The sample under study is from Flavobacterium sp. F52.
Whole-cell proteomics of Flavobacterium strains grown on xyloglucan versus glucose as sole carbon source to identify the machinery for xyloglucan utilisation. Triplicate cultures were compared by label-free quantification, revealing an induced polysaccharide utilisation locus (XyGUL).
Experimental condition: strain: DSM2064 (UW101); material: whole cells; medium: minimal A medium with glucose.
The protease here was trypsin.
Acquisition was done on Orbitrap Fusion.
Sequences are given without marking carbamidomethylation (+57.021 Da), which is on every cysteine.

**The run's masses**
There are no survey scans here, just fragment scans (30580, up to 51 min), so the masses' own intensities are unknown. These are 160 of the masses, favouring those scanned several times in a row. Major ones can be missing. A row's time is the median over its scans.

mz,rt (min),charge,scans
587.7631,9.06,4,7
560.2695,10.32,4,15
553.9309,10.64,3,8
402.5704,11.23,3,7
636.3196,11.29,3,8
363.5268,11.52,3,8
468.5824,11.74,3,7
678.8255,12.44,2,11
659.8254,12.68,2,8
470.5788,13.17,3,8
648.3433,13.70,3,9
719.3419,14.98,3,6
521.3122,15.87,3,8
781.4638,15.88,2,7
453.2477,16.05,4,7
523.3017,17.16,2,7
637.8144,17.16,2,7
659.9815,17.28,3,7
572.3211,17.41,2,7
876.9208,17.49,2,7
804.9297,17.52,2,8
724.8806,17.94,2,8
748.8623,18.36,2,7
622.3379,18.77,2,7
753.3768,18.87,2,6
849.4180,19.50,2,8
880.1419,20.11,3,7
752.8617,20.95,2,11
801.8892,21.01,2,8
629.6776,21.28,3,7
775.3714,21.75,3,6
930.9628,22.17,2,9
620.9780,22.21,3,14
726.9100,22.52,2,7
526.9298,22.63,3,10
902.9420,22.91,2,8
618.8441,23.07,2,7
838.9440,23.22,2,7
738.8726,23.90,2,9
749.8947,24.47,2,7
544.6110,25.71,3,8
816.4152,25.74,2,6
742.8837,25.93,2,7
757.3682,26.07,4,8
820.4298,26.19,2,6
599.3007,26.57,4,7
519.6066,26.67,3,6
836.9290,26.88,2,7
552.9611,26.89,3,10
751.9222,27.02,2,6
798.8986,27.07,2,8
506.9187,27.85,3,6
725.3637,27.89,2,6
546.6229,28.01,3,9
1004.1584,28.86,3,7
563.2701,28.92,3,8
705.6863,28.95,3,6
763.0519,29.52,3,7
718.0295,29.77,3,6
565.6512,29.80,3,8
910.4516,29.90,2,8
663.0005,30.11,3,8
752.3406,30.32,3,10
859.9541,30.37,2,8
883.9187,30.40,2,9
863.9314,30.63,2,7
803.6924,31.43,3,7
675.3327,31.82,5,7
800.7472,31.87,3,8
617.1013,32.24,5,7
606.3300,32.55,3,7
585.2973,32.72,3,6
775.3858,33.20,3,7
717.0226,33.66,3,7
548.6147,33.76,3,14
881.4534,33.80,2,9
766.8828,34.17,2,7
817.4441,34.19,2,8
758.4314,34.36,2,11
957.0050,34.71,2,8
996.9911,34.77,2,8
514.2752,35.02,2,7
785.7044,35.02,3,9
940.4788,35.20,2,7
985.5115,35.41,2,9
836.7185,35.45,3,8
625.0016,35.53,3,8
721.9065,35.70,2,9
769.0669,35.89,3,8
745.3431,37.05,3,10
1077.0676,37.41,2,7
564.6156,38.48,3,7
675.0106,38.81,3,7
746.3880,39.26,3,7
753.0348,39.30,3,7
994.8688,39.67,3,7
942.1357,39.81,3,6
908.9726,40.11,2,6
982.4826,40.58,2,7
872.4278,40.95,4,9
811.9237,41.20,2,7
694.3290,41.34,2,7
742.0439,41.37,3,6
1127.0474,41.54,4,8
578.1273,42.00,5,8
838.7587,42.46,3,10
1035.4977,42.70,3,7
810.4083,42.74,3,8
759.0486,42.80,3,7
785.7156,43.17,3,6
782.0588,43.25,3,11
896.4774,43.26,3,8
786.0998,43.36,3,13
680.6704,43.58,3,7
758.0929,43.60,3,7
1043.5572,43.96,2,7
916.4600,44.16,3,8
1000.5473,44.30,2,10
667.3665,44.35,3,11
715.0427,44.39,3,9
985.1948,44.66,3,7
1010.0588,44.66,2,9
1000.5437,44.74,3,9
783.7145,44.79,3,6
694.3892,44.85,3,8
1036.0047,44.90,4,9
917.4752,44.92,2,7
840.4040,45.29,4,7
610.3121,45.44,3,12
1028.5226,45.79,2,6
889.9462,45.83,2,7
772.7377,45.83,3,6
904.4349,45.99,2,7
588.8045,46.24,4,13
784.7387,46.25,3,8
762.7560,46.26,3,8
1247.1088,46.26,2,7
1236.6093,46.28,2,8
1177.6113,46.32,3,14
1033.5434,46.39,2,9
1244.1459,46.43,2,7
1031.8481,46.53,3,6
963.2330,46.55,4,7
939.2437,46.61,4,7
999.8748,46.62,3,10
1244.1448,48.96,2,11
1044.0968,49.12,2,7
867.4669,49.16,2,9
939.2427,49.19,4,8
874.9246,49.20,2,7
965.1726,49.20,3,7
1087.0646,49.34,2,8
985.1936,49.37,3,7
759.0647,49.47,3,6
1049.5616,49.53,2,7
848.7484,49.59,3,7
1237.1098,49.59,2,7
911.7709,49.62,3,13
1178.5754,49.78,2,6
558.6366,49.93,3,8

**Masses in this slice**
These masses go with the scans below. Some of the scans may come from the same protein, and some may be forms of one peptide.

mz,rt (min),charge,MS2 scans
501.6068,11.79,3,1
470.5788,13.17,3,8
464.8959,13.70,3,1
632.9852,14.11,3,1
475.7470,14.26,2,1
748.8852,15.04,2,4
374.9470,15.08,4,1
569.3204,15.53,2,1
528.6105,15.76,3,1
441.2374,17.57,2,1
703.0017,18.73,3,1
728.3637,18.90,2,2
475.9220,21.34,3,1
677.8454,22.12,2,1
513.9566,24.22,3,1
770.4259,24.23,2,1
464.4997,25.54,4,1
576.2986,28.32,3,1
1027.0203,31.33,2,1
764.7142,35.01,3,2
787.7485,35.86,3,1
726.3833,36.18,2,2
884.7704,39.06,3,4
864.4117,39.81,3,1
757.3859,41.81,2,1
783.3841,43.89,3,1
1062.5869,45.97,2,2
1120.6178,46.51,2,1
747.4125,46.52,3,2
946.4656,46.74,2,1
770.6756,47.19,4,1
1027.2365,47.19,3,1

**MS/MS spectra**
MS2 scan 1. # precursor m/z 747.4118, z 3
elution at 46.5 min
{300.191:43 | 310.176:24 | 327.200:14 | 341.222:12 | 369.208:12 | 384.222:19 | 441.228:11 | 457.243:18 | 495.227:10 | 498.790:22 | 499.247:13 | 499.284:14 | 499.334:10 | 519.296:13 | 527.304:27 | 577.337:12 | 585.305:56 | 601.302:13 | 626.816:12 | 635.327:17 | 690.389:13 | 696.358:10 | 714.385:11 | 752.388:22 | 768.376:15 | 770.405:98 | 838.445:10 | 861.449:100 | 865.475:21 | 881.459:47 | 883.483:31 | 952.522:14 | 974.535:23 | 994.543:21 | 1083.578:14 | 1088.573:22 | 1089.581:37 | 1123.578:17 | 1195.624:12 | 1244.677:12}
Fragment ions:
310.176	y(2)
327.200	int VNL
384.222	int LGVN
457.243	y(3)
499.247	b(4)
585.305	y(5)
696.358	b(6)-17
752.388	b(7)-18
770.405	b(7)
861.449	y(7)
865.475	b(8)-18
883.483	b(8)
974.535	y(8)
1088.573	y(9)
1244.677	y(11)
Best hit: LQQETLGILGVNLIYGAFYK (99%)
Source protein: TonB-dependent receptor (BB050_00206, A0AAC9D0G1, Flavobacterium anhuiense)

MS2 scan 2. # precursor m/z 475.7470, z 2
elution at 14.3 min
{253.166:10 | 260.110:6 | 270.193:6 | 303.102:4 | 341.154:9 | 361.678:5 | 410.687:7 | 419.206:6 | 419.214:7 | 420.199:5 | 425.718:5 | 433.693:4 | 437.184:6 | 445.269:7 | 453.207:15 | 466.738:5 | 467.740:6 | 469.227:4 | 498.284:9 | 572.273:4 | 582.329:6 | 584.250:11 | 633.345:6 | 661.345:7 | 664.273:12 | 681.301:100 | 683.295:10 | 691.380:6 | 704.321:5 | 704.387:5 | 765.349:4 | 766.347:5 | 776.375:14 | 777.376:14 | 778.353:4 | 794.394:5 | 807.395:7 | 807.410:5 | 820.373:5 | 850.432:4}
Fragment ions:
253.166	b(2)-17
270.193	b(2)
341.154	y(5)^2
410.687	y(6)-17^2
419.206	y(6)^2
453.207	y(3)
466.738	prec-18^2
498.284	b(4)
584.250	y(4)
661.345	b(5)
664.273	y(5)-17
681.301	y(5)
776.375	b(6)
820.373	y(6)-17
Best hit: LRPMYDR (99%)

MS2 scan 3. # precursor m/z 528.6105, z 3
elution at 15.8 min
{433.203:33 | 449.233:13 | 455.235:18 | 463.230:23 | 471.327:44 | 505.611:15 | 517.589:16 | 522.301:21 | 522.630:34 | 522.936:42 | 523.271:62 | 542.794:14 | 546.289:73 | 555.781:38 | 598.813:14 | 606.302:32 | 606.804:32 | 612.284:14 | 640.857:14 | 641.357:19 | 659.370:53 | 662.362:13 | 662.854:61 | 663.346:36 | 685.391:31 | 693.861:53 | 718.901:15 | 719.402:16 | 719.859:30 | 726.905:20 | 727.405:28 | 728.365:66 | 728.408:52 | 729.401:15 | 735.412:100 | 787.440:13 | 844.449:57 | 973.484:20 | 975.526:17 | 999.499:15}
Fragment ions:
433.203	y(3)
463.230	b(8)^2
522.936	prec-17^3
523.271	prec-17^3 M+1
546.289	y(4)
555.781	y(9)^2
606.302	y(10)^2
606.804	y(10)^2 M+1
641.357	y(5)-18
659.370	y(5)
719.859	y(12)-17^2
728.365	y(12)^2
844.449	y(7)
973.484	y(8)
Best hit: KMLTHEGQIIEER (99%)
Source protein: TonB-dependent receptor (BB050_00206, A0AAC9D0G1, Flavobacterium anhuiense)

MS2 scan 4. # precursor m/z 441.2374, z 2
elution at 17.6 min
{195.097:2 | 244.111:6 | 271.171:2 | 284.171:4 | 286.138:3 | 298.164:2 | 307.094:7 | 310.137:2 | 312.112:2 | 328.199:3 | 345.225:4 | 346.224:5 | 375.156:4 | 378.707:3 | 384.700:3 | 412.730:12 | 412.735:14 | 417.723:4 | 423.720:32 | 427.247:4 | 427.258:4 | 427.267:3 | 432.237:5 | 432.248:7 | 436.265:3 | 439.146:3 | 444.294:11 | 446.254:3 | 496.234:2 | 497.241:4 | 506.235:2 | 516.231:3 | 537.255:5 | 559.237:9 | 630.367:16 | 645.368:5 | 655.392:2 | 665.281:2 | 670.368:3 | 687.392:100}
Fragment ions:
328.199	y(3)-17
345.225	y(3)
412.730	y(7)^2
427.267	y(4)-17
432.237	prec-18^2
444.294	y(4)
537.255	b(5)
630.367	y(5)
670.368	y(6)-17
687.392	y(6)
Best hit: GHGWVGIR (99%)
Source protein: TonB-dependent receptor (BB050_00206, A0AAC9D0G1, Flavobacterium anhuiense)

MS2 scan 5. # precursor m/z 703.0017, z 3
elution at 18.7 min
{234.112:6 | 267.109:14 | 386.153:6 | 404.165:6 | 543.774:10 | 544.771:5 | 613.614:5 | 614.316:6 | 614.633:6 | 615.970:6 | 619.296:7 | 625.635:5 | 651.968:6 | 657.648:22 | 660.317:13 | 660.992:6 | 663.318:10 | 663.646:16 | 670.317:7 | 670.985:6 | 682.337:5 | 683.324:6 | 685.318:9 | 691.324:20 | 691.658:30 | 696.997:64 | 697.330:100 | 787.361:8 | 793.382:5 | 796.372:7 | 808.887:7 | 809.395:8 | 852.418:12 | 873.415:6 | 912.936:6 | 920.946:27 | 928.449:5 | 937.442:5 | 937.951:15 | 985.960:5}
Fragment ions:
234.112	y(2)
267.109	b(2)
386.153	b(3)-18
404.165	b(3)
543.774	y(9)^2
685.318	y(11)-17^2
696.997	prec-18^3
697.330	prec-17^3
787.361	y(13)-17^2
808.887	b(13)^2
809.395	b(13)^2 M+1
852.418	y(14)^2
873.415	b(14)^2
920.946	y(15)^2
928.449	b(15)-18^2
937.442	b(15)^2
985.960	b(16)-17^2
Best hit: EHHLFGYHPQKELEQNT (90%)
Source protein: TonB-dependent receptor (BB050_00206, A0AAC9D0G1, Flavobacterium anhuiense)

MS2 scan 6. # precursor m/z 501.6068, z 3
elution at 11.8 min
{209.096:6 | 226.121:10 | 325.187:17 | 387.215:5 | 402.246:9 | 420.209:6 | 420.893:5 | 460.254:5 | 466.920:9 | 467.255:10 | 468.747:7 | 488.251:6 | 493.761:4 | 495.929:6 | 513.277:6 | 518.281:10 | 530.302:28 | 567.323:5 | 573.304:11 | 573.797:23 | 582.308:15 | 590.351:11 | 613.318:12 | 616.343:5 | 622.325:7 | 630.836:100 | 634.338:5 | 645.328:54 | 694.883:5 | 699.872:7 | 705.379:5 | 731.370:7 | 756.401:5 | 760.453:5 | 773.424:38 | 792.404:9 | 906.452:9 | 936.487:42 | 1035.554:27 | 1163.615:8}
Fragment ions:
325.187	int PQV
387.215	y(6)^2
402.246	y(3)
420.893	y(10)^3
468.747	y(7)^2
488.251	int PQVY
495.929	prec-17^3
513.277	y(4)-17
518.281	y(8)^2
530.302	y(4)
567.323	b(5)
573.304	y(9)-18^2
573.797	y(9)-17^2
582.308	y(9)^2
616.343	int PQVYK
622.325	y(10)-17^2
630.836	y(10)^2
645.328	y(5)
694.883	y(11)^2
731.370	int PQVYKD
756.401	y(6)-17
773.424	y(6)
936.487	y(7)
1035.554	y(8)
1163.615	y(9)
Best hit: NKPQVYKDQNLR (99%)
Source protein: Ribonucleoside-diphosphate reductase, alpha chain (NU08_2077, A0A444VZE1, Flavobacterium anhuiense)

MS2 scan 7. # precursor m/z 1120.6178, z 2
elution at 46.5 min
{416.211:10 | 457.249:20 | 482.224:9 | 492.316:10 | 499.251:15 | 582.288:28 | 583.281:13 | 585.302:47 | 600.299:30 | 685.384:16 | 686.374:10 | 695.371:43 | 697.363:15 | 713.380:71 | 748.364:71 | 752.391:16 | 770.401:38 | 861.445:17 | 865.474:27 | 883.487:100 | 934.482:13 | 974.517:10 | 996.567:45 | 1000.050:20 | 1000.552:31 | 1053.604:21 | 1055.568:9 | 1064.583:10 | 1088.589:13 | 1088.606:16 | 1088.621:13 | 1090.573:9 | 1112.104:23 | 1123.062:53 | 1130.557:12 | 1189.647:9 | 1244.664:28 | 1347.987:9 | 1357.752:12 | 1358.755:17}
Same neutral mass as scan 1, in a different charge state and at about the same time. Recurring here: that scan's b(4), b(7), b(8), y(3), y(5), y(7), y(9) and y(11).
Fragment ions:
457.249	y(3)
482.224	b(4)-17
499.251	b(4)
582.288	b(5)-18
585.302	y(5)
600.299	b(5)
685.384	a(6)
695.371	b(6)-18
713.380	b(6)
748.364	y(6)
752.391	b(7)-18
770.401	b(7)
861.445	y(7)
865.474	b(8)-18
883.487	b(8)
996.567	b(9)
1000.050	y(18)^2
1000.552	y(18)^2 M+1
1053.604	b(10)
1055.568	y(19)-17^2
1088.589	y(9)
1112.104	prec-17^2
1244.664	y(11)
1357.752	y(12)
1358.755	y(12) M+1
Best hit: LQQETLGILGVNLIYGAFYK (99%)
Source protein: TonB-dependent receptor (BB050_00206, A0AAC9D0G1, Flavobacterium anhuiense)

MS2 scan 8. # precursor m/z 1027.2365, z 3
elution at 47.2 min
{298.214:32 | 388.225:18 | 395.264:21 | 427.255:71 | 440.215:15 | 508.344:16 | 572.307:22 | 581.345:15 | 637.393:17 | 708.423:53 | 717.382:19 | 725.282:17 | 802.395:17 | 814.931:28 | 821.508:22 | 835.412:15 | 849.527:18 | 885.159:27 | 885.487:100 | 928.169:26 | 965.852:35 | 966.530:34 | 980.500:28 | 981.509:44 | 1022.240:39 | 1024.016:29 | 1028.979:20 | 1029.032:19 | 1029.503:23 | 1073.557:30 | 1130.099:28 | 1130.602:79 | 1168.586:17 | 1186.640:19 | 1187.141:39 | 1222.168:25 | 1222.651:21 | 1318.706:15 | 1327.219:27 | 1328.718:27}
Fragment ions:
298.214	b(3)
395.264	int PLAI
427.255	b(4)
637.393	b(6)
708.423	b(7)
814.931	y(14)^2
821.508	b(8)
928.169	y(25)^3
980.500	y(17)^2
1024.016	y(18)^2
1073.557	y(19)^2
1130.099	y(20)^2
1186.640	y(21)^2
1187.141	y(21)^2 M+1
1222.168	y(22)^2
1318.706	y(24)-17^2
1327.219	y(24)^2
Best hit: AILEPLAILVSPYAPHIAEELWAQLGHK (90%)

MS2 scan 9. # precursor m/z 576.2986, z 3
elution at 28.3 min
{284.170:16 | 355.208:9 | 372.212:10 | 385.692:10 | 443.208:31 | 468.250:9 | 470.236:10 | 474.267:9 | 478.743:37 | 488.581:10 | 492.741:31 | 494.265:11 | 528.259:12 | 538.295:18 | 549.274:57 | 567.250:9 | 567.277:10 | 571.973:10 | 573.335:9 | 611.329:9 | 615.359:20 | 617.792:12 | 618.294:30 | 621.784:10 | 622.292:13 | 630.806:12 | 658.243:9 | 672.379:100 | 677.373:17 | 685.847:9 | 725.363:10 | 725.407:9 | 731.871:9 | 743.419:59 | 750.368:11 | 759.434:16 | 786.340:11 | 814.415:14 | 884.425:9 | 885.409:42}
Fragment ions:
284.170	y(2)
355.208	y(3)
372.212	y(7)^2
385.692	b(6)^2
443.208	b(7)^2
492.741	b(8)^2
494.265	b(4)
528.259	b(9)^2
615.359	y(5)
621.784	b(11)-17^2
672.379	y(6)
685.847	y(12)^2
743.419	y(7)
750.368	y(13)^2
814.415	y(14)^2
885.409	b(7)
Best hit: VKEHFEDVAGFLAHK (99%)
Source protein: ATP-binding cassette, subfamily F, member 3 (SAMN02927916_3842, A0ABY0M4M9, Flavobacterium anhuiense)

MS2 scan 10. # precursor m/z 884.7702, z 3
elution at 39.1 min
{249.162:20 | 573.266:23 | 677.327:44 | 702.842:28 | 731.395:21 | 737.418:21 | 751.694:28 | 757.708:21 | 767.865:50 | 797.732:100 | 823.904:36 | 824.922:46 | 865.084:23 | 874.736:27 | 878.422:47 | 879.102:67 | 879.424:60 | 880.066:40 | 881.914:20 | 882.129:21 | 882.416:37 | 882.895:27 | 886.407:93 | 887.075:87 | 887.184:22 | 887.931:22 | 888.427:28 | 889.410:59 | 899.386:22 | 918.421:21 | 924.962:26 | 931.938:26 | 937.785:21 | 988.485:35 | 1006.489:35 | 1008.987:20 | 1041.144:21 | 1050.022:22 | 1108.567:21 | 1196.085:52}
Fragment ions:
249.162	a(2)
573.266	b(9)-18^2
677.327	y(6)
702.842	b(11)^2
823.904	b(13)^2
879.102	prec-17^3
931.938	b(15)^2
988.485	b(16)^2
1006.489	y(9)
Best hit: YLYDHLDKDQLEIDTINFSGPR (60%); or other (40%)
Source protein: TonB-dependent receptor (BB050_00206, A0AAC9D0G1, Flavobacterium anhuiense), if the peptide is right

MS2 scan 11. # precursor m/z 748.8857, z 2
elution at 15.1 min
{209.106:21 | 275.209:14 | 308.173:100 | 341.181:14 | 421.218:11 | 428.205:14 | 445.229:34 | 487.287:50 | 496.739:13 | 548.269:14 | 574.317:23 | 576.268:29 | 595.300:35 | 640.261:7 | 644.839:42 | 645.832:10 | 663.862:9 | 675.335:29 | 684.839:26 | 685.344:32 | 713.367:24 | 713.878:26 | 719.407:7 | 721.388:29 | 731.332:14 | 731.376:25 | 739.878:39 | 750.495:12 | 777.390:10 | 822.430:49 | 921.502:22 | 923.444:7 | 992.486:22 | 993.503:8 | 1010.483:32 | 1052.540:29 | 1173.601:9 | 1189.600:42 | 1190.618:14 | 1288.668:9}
Fragment ions:
209.106	b(2)
275.209	y(2)
308.173	b(3)
341.181	int PDK
445.229	b(4)
487.287	y(4)
496.739	b(9)-18^2
574.317	y(5)
576.268	b(5)
595.300	y(10)^2
644.839	y(11)^2
675.335	b(6)
713.367	y(12)^2
721.388	y(6)
739.878	prec-18^2
822.430	y(7)
921.502	y(8)
923.444	b(8)
992.486	b(9)-18
1010.483	b(9)
1052.540	y(9)
1189.600	y(10)
1288.668	y(11)
Best hit: AHVHMVTFSPDKK (99%)

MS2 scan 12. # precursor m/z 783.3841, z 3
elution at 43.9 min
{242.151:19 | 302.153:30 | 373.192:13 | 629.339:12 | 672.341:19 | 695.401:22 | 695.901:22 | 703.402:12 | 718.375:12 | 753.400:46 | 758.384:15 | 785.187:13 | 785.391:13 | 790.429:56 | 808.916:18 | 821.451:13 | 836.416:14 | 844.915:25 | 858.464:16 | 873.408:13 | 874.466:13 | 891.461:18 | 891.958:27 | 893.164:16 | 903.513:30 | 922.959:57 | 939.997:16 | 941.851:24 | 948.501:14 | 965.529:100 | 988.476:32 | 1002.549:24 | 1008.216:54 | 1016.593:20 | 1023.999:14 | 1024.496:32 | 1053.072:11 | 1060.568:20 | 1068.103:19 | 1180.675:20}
Fragment ions:
242.151	int GLA
302.153	b(3)
373.192	b(4)
629.339	y(4)
758.384	y(5)
844.915	y(13)^2
873.408	y(6)
922.959	y(15)^2
988.476	y(16)^2
1023.999	y(17)^2
1024.496	y(17)^2 M+1
Best hit: MGLAMGVNNLVDIFDEKYYR (90%)
Source protein: TonB-dependent receptor (BB050_00206, A0AAC9D0G1, Flavobacterium anhuiense)

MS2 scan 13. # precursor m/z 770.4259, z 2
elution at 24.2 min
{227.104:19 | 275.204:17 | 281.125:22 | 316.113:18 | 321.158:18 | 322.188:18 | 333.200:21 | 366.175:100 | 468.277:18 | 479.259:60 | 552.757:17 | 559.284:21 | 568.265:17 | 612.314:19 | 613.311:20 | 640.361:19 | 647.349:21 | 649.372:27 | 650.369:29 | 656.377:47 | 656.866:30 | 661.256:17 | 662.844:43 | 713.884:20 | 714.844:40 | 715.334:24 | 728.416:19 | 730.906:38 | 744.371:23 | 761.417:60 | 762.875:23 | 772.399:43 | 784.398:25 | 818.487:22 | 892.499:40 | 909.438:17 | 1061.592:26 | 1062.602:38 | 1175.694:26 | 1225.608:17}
Fragment ions:
275.204	y(2)
366.175	b(3)
468.277	int PELK
479.259	b(4)
568.265	b(10)-17^2
649.372	b(6)
656.377	y(11)^2
713.884	y(12)^2
728.416	y(6)
761.417	prec-18^2
909.438	b(8)-17
1061.592	y(9)
Best hit: LDHLGIYNPELKK (99%)

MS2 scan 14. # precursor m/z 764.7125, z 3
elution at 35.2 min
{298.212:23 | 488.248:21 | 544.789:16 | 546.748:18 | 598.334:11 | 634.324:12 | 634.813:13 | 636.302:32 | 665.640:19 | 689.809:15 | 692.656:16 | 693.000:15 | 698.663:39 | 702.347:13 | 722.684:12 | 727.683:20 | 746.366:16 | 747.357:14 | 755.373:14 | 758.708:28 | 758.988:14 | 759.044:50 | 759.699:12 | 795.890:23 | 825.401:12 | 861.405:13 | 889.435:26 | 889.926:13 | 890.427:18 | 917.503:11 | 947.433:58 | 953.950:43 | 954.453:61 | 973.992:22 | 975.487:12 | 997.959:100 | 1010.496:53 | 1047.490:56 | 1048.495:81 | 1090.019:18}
Fragment ions:
298.212	b(3)
488.248	int IPNY
665.640	y(17)^3
689.809	y(11)^2
698.663	y(18)^3
702.347	b(7)
746.366	y(12)^2
758.708	prec-18^3
759.044	prec-18^3 M+1
795.890	y(13)^2
861.405	y(14)^2
889.926	y(15)^2
890.427	y(15)^2 M+1
947.433	y(16)^2
997.959	y(17)^2
1047.490	y(18)^2
Best hit: VVVTN(+0.98)GMVIPNYSKPDDWEK (90%)
Source protein: Urocanate hydratase (hutU, A0AAC9GGV1, Flavobacterium anhuiense)

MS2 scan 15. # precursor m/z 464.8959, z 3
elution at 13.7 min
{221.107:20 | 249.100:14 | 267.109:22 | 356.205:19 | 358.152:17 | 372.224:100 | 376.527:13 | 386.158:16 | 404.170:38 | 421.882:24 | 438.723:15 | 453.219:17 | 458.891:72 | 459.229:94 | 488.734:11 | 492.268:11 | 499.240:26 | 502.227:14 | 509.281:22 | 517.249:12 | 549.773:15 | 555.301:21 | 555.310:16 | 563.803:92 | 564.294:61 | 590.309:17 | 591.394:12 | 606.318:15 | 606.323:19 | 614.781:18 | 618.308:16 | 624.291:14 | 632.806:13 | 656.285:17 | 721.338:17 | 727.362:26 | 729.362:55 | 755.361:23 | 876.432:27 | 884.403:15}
Fragment ions:
249.100	b(2)-18
267.109	b(2)
358.152	int GYH
372.224	y(3)
386.158	b(3)-18
404.170	b(3)
421.882	y(10)^3
438.723	y(7)^2
458.891	prec-18^3
459.229	prec-17^3
499.240	b(4)-18
502.227	b(8)-18^2
509.281	y(4)
517.249	b(4)
614.781	b(10)-18^2
721.338	b(6)
729.362	y(6)
876.432	y(7)
884.403	b(7)
Best hit: EHHLFGYHPQK (99%)
Source protein: TonB-dependent receptor (BB050_00206, A0AAC9D0G1, Flavobacterium anhuiense)

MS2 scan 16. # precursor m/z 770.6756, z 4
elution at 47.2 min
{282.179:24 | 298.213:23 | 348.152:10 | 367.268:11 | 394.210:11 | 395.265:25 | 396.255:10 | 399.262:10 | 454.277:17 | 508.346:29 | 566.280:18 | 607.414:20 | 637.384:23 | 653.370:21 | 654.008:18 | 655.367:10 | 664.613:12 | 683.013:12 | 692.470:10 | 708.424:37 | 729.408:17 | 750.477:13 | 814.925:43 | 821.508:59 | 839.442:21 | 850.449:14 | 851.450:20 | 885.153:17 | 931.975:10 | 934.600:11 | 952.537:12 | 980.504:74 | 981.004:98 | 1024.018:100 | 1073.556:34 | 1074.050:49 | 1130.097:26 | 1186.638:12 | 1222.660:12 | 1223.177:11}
The same neutral mass as scan 8, in a different charge state and at about the same time. Recurring here: that scan's b(7), b(8), y(14)^2, y(17)^2, y(18)^2, y(19)^2, y(20)^2 and y(21)^2.
Fragment ions:
282.179	int PLA
298.213	b(3)
348.152	int SPY
395.265	int PLAI
454.277	y(4)
508.346	int PLAIL
607.414	int PLAILV
637.384	b(6)
653.370	y(6)
654.008	y(17)^3
683.013	y(18)^3
708.424	b(7)
814.925	y(14)^2
821.508	b(8)
839.442	y(7)
850.449	y(15)^2
885.153	y(24)^3
931.975	y(16)^2
934.600	b(9)
952.537	y(8)
980.504	y(17)^2
981.004	y(17)^2 M+1
1024.018	y(18)^2
1073.556	y(19)^2
1074.050	y(19)^2 M+1
1130.097	y(20)^2
1186.638	y(21)^2
Best hit: AILEPLAILVSPYAPHIAEELWAQLGHK (99%)

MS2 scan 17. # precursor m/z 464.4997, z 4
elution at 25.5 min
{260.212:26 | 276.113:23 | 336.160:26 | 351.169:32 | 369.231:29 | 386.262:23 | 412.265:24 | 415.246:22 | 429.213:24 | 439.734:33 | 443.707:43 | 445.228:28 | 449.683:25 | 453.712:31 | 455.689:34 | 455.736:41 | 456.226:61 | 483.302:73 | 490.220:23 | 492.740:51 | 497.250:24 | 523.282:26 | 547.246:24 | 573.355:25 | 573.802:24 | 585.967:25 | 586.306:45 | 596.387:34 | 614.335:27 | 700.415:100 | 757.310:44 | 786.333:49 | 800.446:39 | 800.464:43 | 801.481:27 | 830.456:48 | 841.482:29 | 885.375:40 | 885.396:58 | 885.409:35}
Relative to scan 9, the neutral mass is about 128.10 Da heavier. Shared peaks include that scan's b(7) and b(8)^2. Moved by the same mass: that scan's y(2) to 412.265 (y(3) here), y(3) to 483.302 (y(4) here), y(6) to 800.464 (y(7) here).
Fragment ions:
412.265	y(3)
439.734	y(15)^4
483.302	y(4)
492.740	b(8)^2
585.967	y(15)^3
586.306	y(15)^3 M+1
596.387	y(5)
800.464	y(7)
885.409	b(7)
Best hit: VKEHFEDVAGFLAHKK (90%)
Source protein: ATP-binding cassette, subfamily F, member 3 (SAMN02927916_3842, A0ABY0M4M9, Flavobacterium anhuiense)

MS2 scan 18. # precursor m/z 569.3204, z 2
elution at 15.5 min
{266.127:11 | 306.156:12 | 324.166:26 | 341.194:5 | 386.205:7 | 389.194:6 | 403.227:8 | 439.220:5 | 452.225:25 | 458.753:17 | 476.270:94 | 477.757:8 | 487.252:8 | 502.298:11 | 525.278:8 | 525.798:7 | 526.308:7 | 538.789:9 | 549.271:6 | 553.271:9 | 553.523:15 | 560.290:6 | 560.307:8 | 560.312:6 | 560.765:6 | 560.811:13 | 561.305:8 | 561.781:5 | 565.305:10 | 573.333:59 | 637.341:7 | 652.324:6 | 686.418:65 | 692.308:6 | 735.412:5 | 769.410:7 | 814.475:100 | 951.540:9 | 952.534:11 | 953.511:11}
Fragment ions:
306.156	b(3)-18
324.166	b(3)
386.205	y(3)-17
403.227	y(3)
452.225	b(4)
476.270	y(8)^2
502.298	y(4)
525.798	y(9)^2
560.312	prec-18^2
560.811	prec-17^2
565.305	b(5)
573.333	y(5)
686.418	y(6)
735.412	b(7)
814.475	y(7)
951.540	y(8)
Best hit: SVHQIAVVER (99%)

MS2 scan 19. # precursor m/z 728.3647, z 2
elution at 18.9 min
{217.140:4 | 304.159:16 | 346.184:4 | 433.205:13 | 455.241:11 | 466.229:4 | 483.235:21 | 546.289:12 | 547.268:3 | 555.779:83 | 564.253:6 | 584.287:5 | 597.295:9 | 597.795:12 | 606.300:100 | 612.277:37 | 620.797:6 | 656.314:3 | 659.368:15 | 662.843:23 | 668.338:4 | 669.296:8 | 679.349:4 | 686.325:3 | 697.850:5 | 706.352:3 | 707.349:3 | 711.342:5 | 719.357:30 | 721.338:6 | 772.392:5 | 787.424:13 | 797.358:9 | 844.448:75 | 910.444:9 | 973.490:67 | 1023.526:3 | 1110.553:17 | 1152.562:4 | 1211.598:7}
Against scan 3, the neutral mass is about 128.09 Da lighter. The peaks in common include scan 3's y(3), y(4), y(5), y(7), y(8), y(9)^2 and y(10)^2.
Fragment ions:
217.140	a(2)
304.159	y(2)
433.205	y(3)
455.241	a(4)
483.235	b(4)
546.289	y(4)
547.268	y(9)-17^2
555.779	y(9)^2
584.287	a(5)
597.295	y(10)-18^2
597.795	y(10)-17^2
606.300	y(10)^2
612.277	b(5)
659.368	y(5)
662.843	y(11)^2
669.296	b(6)
719.357	prec-18^2
787.424	y(6)
797.358	b(7)
844.448	y(7)
910.444	b(8)
973.490	y(8)
1023.526	b(9)
1110.553	y(9)
1152.562	b(10)
1211.598	y(10)
Best hit: MLTHEGQIIEER (99%)
Source protein: TonB-dependent receptor (BB050_00206, A0AAC9D0G1, Flavobacterium anhuiense)

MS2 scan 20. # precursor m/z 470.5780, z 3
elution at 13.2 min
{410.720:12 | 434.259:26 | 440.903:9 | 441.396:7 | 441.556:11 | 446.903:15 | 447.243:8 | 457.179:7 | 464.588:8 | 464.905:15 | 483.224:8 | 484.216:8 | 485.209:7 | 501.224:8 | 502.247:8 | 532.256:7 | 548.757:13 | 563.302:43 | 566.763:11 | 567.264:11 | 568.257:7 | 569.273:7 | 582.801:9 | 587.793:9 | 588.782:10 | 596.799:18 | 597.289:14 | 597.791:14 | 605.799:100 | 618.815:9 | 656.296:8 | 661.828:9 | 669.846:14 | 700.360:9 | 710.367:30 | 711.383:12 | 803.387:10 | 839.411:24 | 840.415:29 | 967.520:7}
Fragment ions:
434.259	y(4)
446.903	y(11)^3
464.905	prec-17^3
532.256	b(9)^2
563.302	y(5)
566.763	b(10)-18^2
567.264	b(10)-18^2 M+1
596.799	y(10)-18^2
597.289	y(10)-17^2
597.791	y(10)-17^2 M+1
605.799	y(10)^2
669.846	y(11)^2
700.360	b(6)
710.367	y(6)
839.411	y(7)
Best hit: AKNEKEFESSLK (99%)

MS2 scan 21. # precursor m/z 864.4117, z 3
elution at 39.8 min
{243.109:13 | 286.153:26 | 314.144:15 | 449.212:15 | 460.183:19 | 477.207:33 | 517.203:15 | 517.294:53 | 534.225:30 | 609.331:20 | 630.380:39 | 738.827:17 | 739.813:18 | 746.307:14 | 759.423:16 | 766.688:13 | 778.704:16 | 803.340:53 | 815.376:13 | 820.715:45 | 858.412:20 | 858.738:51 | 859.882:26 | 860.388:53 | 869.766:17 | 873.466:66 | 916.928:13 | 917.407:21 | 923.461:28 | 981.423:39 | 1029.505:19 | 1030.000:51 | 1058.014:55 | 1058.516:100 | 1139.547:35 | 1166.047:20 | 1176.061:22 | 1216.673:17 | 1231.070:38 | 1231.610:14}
Fragment ions:
243.109	b(3)
314.144	b(4)
449.212	a(5)
460.183	b(5)-17
477.207	b(5)
517.203	b(6)-17
517.294	y(5)
534.225	b(6)
630.380	y(6)
738.827	b(14)^2
746.307	b(8)
759.423	y(7)
803.340	b(15)^2
858.412	prec-18^3
858.738	prec-17^3
859.882	b(16)^2
860.388	b(16)^2 M+1
873.466	y(8)
923.461	y(16)^2
981.423	b(18)^2
1029.505	y(18)^2
1058.014	y(19)^2
1058.516	y(19)^2 M+1
1139.547	y(20)^2
1166.047	b(22)^2
Best hit: GANAYGPDPKNEFDELNEIGKAEL (99%)

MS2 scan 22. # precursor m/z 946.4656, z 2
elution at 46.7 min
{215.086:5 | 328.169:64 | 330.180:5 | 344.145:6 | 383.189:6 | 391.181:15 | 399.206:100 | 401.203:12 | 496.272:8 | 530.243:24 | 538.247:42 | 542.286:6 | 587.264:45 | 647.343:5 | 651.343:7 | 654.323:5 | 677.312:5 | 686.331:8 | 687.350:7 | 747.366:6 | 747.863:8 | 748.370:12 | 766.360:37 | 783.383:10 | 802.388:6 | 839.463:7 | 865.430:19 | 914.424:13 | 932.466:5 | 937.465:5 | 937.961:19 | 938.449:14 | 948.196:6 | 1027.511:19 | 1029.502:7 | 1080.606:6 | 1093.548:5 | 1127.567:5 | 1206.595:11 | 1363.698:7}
Fragment ions:
215.086	b(2)
328.169	b(3)
391.181	y(3)
399.206	b(4)
530.243	b(5)
538.247	y(4)
587.264	b(6)
651.343	y(5)
686.331	b(7)
747.366	y(13)^2
747.863	y(13)^2 M+1
748.370	y(13)^2 M+2
766.360	y(6)
865.430	y(7)
914.424	b(9)
937.465	prec-18^2
937.961	prec-17^2
1027.511	b(10)
1206.595	y(10)
Best hit: (+26.02)-MGLAMGVNNLVDIFDEK (90%)
Source protein: TonB-dependent receptor (BB050_00206, A0AAC9D0G1, Flavobacterium anhuiense)

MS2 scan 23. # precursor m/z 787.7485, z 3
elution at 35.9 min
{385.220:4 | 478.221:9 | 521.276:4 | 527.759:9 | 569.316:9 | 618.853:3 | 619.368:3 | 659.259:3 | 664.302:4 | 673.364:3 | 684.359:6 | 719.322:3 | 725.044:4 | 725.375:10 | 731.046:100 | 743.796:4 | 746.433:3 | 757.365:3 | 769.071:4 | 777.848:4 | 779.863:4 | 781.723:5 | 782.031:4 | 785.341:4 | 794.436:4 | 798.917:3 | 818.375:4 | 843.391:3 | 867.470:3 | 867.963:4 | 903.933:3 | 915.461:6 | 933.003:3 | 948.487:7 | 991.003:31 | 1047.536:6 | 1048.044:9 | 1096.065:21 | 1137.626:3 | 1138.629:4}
Fragment ions:
385.220	y(3)
569.316	y(10)^2
618.853	y(11)^2
684.359	y(6)
719.322	int PISCFN
731.046	y(19)^3
757.365	b(7)-18
867.470	y(15)^2
991.003	y(17)^2
1047.536	y(18)^2
1048.044	y(18)^2 M+1
1096.065	y(19)^2
1137.626	y(10)
1138.629	y(10) M+1
Best hit: GLPISCFNVHVPDKIEGITHK (90%)
Source protein: Ribonucleoside-diphosphate reductase, alpha chain (NU08_2077, A0A444VZE1, Flavobacterium anhuiense)

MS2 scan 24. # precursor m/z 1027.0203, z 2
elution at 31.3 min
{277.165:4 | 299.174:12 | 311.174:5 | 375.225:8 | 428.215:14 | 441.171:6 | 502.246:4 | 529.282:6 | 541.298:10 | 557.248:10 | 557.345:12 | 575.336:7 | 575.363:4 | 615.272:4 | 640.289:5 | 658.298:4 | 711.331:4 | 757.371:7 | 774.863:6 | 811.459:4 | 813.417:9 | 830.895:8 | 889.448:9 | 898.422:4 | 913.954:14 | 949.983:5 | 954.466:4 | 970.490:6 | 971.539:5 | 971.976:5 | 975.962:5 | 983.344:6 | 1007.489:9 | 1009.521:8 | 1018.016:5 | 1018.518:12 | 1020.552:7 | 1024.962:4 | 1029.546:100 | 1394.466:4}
Fragment ions:
299.174	b(3)
375.225	y(3)
428.215	b(4)
541.298	b(5)
575.336	y(5)
774.863	b(14)-17^2
813.417	y(14)^2
889.448	b(16)^2
970.490	y(17)^2
1007.489	y(9)
1018.016	prec-18^2
1018.518	prec-17^2
Best hit: INAEIETFKTESDSLVEK (90%)

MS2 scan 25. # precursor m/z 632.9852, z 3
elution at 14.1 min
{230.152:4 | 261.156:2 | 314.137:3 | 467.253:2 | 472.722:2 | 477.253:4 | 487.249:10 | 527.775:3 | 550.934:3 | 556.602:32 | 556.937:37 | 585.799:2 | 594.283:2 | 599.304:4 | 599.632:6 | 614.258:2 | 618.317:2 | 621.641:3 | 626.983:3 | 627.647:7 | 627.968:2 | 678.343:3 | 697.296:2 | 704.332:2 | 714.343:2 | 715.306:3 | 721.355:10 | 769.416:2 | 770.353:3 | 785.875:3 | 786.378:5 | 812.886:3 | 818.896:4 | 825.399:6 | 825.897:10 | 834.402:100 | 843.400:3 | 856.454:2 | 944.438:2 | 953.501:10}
Fragment ions:
230.152	b(2)
261.156	y(2)
472.722	b(8)^2
477.253	y(9)^2
487.249	y(4)
527.775	y(10)^2
556.602	y(15)^3
556.937	y(15)^3 M+1
599.304	y(16)^3
614.258	int PESWN
626.983	prec-18^3
715.306	int PESWNT
721.355	y(13)^2
769.416	y(7)
785.875	y(14)^2
786.378	y(14)^2 M+1
818.896	b(15)^2
825.399	b(7)-18
825.897	y(15)-17^2
834.402	y(15)^2
843.400	b(7)
856.454	y(8)
944.438	b(8)
953.501	y(9)
Best hit: TKPESWNTPSGPKPENK (99%)

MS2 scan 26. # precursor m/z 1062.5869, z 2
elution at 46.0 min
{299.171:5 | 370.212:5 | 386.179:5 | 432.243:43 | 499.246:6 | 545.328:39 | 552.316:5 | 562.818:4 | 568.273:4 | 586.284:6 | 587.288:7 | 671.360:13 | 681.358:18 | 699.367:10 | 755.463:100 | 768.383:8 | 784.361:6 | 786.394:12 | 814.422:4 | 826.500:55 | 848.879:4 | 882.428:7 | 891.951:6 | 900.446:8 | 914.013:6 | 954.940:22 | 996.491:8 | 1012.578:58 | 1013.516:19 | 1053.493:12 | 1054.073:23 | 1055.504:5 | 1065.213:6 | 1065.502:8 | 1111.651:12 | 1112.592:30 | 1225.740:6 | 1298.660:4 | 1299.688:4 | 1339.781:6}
Fragment ions: nothing assigned
Best hit: no reliable match

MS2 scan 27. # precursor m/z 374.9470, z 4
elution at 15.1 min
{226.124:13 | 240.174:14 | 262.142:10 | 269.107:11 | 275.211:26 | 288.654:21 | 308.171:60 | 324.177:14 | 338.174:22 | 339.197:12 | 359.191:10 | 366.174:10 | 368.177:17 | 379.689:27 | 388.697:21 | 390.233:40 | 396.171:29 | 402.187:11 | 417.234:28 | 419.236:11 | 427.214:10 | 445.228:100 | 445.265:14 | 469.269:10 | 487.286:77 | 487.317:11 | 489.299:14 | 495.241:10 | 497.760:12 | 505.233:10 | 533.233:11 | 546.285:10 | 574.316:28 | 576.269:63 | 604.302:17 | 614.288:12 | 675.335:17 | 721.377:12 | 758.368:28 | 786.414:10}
Same neutral mass as scan 11, in a different charge state and at about the same time. Shared peaks include scan 11's b(3), b(4), b(5), b(6), y(2), y(4), y(5) and y(6).
Fragment ions:
269.107	int HM
275.211	y(2)
308.171	b(3)
338.174	b(6)^2
379.689	b(7)-18^2
388.697	b(7)^2
390.233	y(3)
417.234	a(4)
427.214	b(4)-18
445.228	b(4)
469.269	y(4)-18
487.286	y(4)
505.233	int HVHM
574.316	y(5)
576.269	b(5)
675.335	b(6)
721.377	y(6)
758.368	b(7)-18
Best hit: AHVHMVTFSPDKK (99%)

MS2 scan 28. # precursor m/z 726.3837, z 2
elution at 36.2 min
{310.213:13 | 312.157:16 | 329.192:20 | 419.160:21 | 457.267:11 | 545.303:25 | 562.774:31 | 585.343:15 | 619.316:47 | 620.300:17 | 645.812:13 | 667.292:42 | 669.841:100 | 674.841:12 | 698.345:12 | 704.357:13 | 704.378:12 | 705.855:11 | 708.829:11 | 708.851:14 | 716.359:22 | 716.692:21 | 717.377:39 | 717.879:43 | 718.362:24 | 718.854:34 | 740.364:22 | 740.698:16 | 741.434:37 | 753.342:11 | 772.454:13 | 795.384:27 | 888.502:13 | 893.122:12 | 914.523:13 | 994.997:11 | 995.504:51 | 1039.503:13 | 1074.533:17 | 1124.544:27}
Fragment ions:
310.213	b(3)-18
457.267	b(4)
562.774	y(9)^2
619.316	y(10)^2
667.292	y(5)
669.841	y(11)^2
717.377	prec-18^2
717.879	prec-17^2
795.384	y(6)
914.523	b(8)
995.504	y(8)
1124.544	y(9)
Best hit: ITIESLKEEFDK (99%)

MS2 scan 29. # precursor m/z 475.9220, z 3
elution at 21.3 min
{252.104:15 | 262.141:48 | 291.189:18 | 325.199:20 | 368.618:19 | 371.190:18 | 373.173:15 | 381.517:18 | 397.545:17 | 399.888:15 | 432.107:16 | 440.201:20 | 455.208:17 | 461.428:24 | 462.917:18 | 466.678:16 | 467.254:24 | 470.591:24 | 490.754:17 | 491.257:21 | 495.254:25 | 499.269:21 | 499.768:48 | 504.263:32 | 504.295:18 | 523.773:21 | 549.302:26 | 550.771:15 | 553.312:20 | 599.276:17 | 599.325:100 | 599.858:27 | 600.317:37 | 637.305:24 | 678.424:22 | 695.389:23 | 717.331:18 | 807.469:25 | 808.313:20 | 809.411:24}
Fragment ions:
262.141	y(2)
373.173	y(3)-18
399.888	y(10)^3
490.754	y(8)-17^2
499.269	y(8)^2
504.263	y(4)
599.325	y(10)^2
600.317	y(5)-17
809.411	b(7)
Best hit: DITVKDHILEDK (90%)
Source protein: Argininosuccinate lyase (argH, A0AAC9D488, Flavobacterium anhuiense)

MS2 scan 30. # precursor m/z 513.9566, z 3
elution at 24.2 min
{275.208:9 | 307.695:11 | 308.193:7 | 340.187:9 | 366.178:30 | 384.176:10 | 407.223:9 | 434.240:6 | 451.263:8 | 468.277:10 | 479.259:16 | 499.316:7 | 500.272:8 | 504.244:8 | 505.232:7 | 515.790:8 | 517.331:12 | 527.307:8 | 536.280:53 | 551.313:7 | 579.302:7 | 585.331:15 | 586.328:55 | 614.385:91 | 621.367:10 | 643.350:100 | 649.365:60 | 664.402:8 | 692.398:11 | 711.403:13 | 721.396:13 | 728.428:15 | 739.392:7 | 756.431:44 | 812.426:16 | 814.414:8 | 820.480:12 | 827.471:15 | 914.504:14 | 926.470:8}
Same neutral mass as scan 13, in a different charge state and at about the same time. The peaks in common include scan 13's b(3), b(4), b(6), y(2) and y(6).
Fragment ions:
275.208	y(2)
307.695	y(5)^2
340.187	int PEL
366.178	b(3)
451.263	a(4)
468.277	int PELK
479.259	b(4)
499.316	y(4)-18
517.331	y(4)
536.280	b(5)
614.385	y(5)
621.367	a(6)
649.365	b(6)
711.403	y(6)-17
728.428	y(6)
812.426	b(7)
926.470	b(8)
Best hit: LDHLGIYNPELKK (99%)
Probably mixed in: LSALGPGGLSR, 2+, precursor 514.29. Ions: y(6) 586.328, y(7) 643.350, y(8) 756.431, y(9) 827.471, y(10) 914.504

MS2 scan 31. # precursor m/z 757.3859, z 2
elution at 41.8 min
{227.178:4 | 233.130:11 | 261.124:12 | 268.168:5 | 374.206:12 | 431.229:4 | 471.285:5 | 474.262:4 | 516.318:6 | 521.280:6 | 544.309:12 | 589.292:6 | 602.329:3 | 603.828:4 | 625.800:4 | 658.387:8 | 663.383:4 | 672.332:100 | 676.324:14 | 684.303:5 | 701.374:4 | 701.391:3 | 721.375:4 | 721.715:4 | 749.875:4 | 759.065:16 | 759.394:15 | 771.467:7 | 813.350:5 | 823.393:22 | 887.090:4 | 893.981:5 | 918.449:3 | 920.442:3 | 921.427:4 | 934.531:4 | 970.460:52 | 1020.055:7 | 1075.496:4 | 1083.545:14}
Fragment ions:
261.124	int PY
268.168	b(3)
374.206	int LPY
431.229	b(4)
474.262	y(4)
516.318	a(5)
544.309	b(5)
589.292	y(5)
672.332	y(11)^2
676.324	y(6)
823.393	y(7)
970.460	y(8)
1083.545	y(9)
Best hit: GLPYIFFSDNVNK (99%)
Source protein: Ribonucleoside-diphosphate reductase, alpha chain (NU08_2077, A0A444VZE1, Flavobacterium anhuiense)

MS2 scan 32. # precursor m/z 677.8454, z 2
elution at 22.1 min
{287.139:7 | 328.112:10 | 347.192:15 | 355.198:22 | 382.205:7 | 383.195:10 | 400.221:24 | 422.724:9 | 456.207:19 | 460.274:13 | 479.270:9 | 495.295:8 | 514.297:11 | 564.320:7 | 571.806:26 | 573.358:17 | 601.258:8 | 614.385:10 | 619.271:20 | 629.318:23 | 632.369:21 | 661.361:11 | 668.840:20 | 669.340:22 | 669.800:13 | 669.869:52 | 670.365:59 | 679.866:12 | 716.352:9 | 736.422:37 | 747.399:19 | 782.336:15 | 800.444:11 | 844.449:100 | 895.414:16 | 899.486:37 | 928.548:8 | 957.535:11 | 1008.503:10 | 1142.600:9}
Fragment ions:
328.112	b(3)
347.192	y(3)
456.207	b(4)
460.274	y(4)
514.297	y(8)^2
571.806	y(9)^2
573.358	y(5)
601.258	b(5)-18
619.271	b(5)
629.318	y(10)^2
668.840	prec-18^2
669.340	prec-17^2
736.422	y(6)
782.336	b(6)
895.414	b(7)
899.486	y(7)
1008.503	b(8)
1142.600	y(9)
Best hit: PDDKYYLLAEK (99%)

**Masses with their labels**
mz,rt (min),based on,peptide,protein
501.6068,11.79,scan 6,NKPQVYKDQNLR,"Ribonucleoside-diphosphate reductase, alpha chain (A0A444VZE1)"
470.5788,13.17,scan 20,AKNEKEFESSLK,-
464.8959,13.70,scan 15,EHHLFGYHPQK,TonB-dependent receptor (A0AAC9D0G1)
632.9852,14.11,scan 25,TKPESWNTPSGPKPENK,-
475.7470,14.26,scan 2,LRPMYDR,-
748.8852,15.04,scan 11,AHVHMVTFSPDKK,-
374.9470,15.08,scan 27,AHVHMVTFSPDKK,-
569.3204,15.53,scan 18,SVHQIAVVER,-
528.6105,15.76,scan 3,KMLTHEGQIIEER,TonB-dependent receptor (A0AAC9D0G1)
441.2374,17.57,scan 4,GHGWVGIR,TonB-dependent receptor (A0AAC9D0G1)
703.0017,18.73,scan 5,EHHLFGYHPQKELEQNT,TonB-dependent receptor (A0AAC9D0G1)
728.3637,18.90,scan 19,MLTHEGQIIEER,TonB-dependent receptor (A0AAC9D0G1)
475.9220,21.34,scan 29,DITVKDHILEDK,argH
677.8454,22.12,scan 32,PDDKYYLLAEK,-
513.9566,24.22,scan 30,LDHLGIYNPELKK,-
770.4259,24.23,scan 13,LDHLGIYNPELKK,-
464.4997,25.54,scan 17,VKEHFEDVAGFLAHKK,"ATP-binding cassette, subfamily F, member 3 (A0ABY0M4M9)"
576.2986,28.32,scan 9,VKEHFEDVAGFLAHK,"ATP-binding cassette, subfamily F, member 3 (A0ABY0M4M9)"
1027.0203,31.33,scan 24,INAEIETFKTESDSLVEK,-
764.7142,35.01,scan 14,VVVTN(+0.98)GMVIPNYSKPDDWEK,hutU
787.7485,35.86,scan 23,GLPISCFNVHVPDKIEGITHK,"Ribonucleoside-diphosphate reductase, alpha chain (A0A444VZE1)"
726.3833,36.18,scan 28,ITIESLKEEFDK,-
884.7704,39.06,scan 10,YLYDHLDKDQLEIDTINFSGPR (uncertain),"TonB-dependent receptor (A0AAC9D0G1), if the peptide is right"
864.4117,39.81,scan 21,GANAYGPDPKNEFDELNEIGKAEL,-
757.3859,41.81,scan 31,GLPYIFFSDNVNK,"Ribonucleoside-diphosphate reductase, alpha chain (A0A444VZE1)"
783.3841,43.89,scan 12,MGLAMGVNNLVDIFDEKYYR,TonB-dependent receptor (A0AAC9D0G1)
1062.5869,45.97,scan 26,unlabelled,-
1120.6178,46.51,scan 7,LQQETLGILGVNLIYGAFYK,TonB-dependent receptor (A0AAC9D0G1)
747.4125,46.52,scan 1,LQQETLGILGVNLIYGAFYK,TonB-dependent receptor (A0AAC9D0G1)
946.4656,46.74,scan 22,(+26.02)-MGLAMGVNNLVDIFDEK,TonB-dependent receptor (A0AAC9D0G1)
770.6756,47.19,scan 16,AILEPLAILVSPYAPHIAEELWAQLGHK,-
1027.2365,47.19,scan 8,AILEPLAILVSPYAPHIAEELWAQLGHK,-

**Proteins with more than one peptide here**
- Scans 1, 3, 4, 5, 7, 12, 15, 19 and 22: 8 peptides of TonB-dependent receptor (BB050_00206, A0AAC9D0G1, Flavobacterium anhuiense). These scans cover residues 91-103, 132-139, 164-183, 351-370 and 470-486 of its 486 residues. Scan 10 may belong here too.
- Scans 6, 23 and 31: 3 peptides of Ribonucleoside-diphosphate reductase, alpha chain (NU08_2077, A0A444VZE1, Flavobacterium anhuiense). These scans cover residues 91-111 and 235-259 of its 565 residues.
- Scans 9 and 17: 2 peptides of ATP-binding cassette, subfamily F, member 3 (SAMN02927916_3842, A0ABY0M4M9, Flavobacterium anhuiense). These scans cover residues 520-535 of its 544 residues.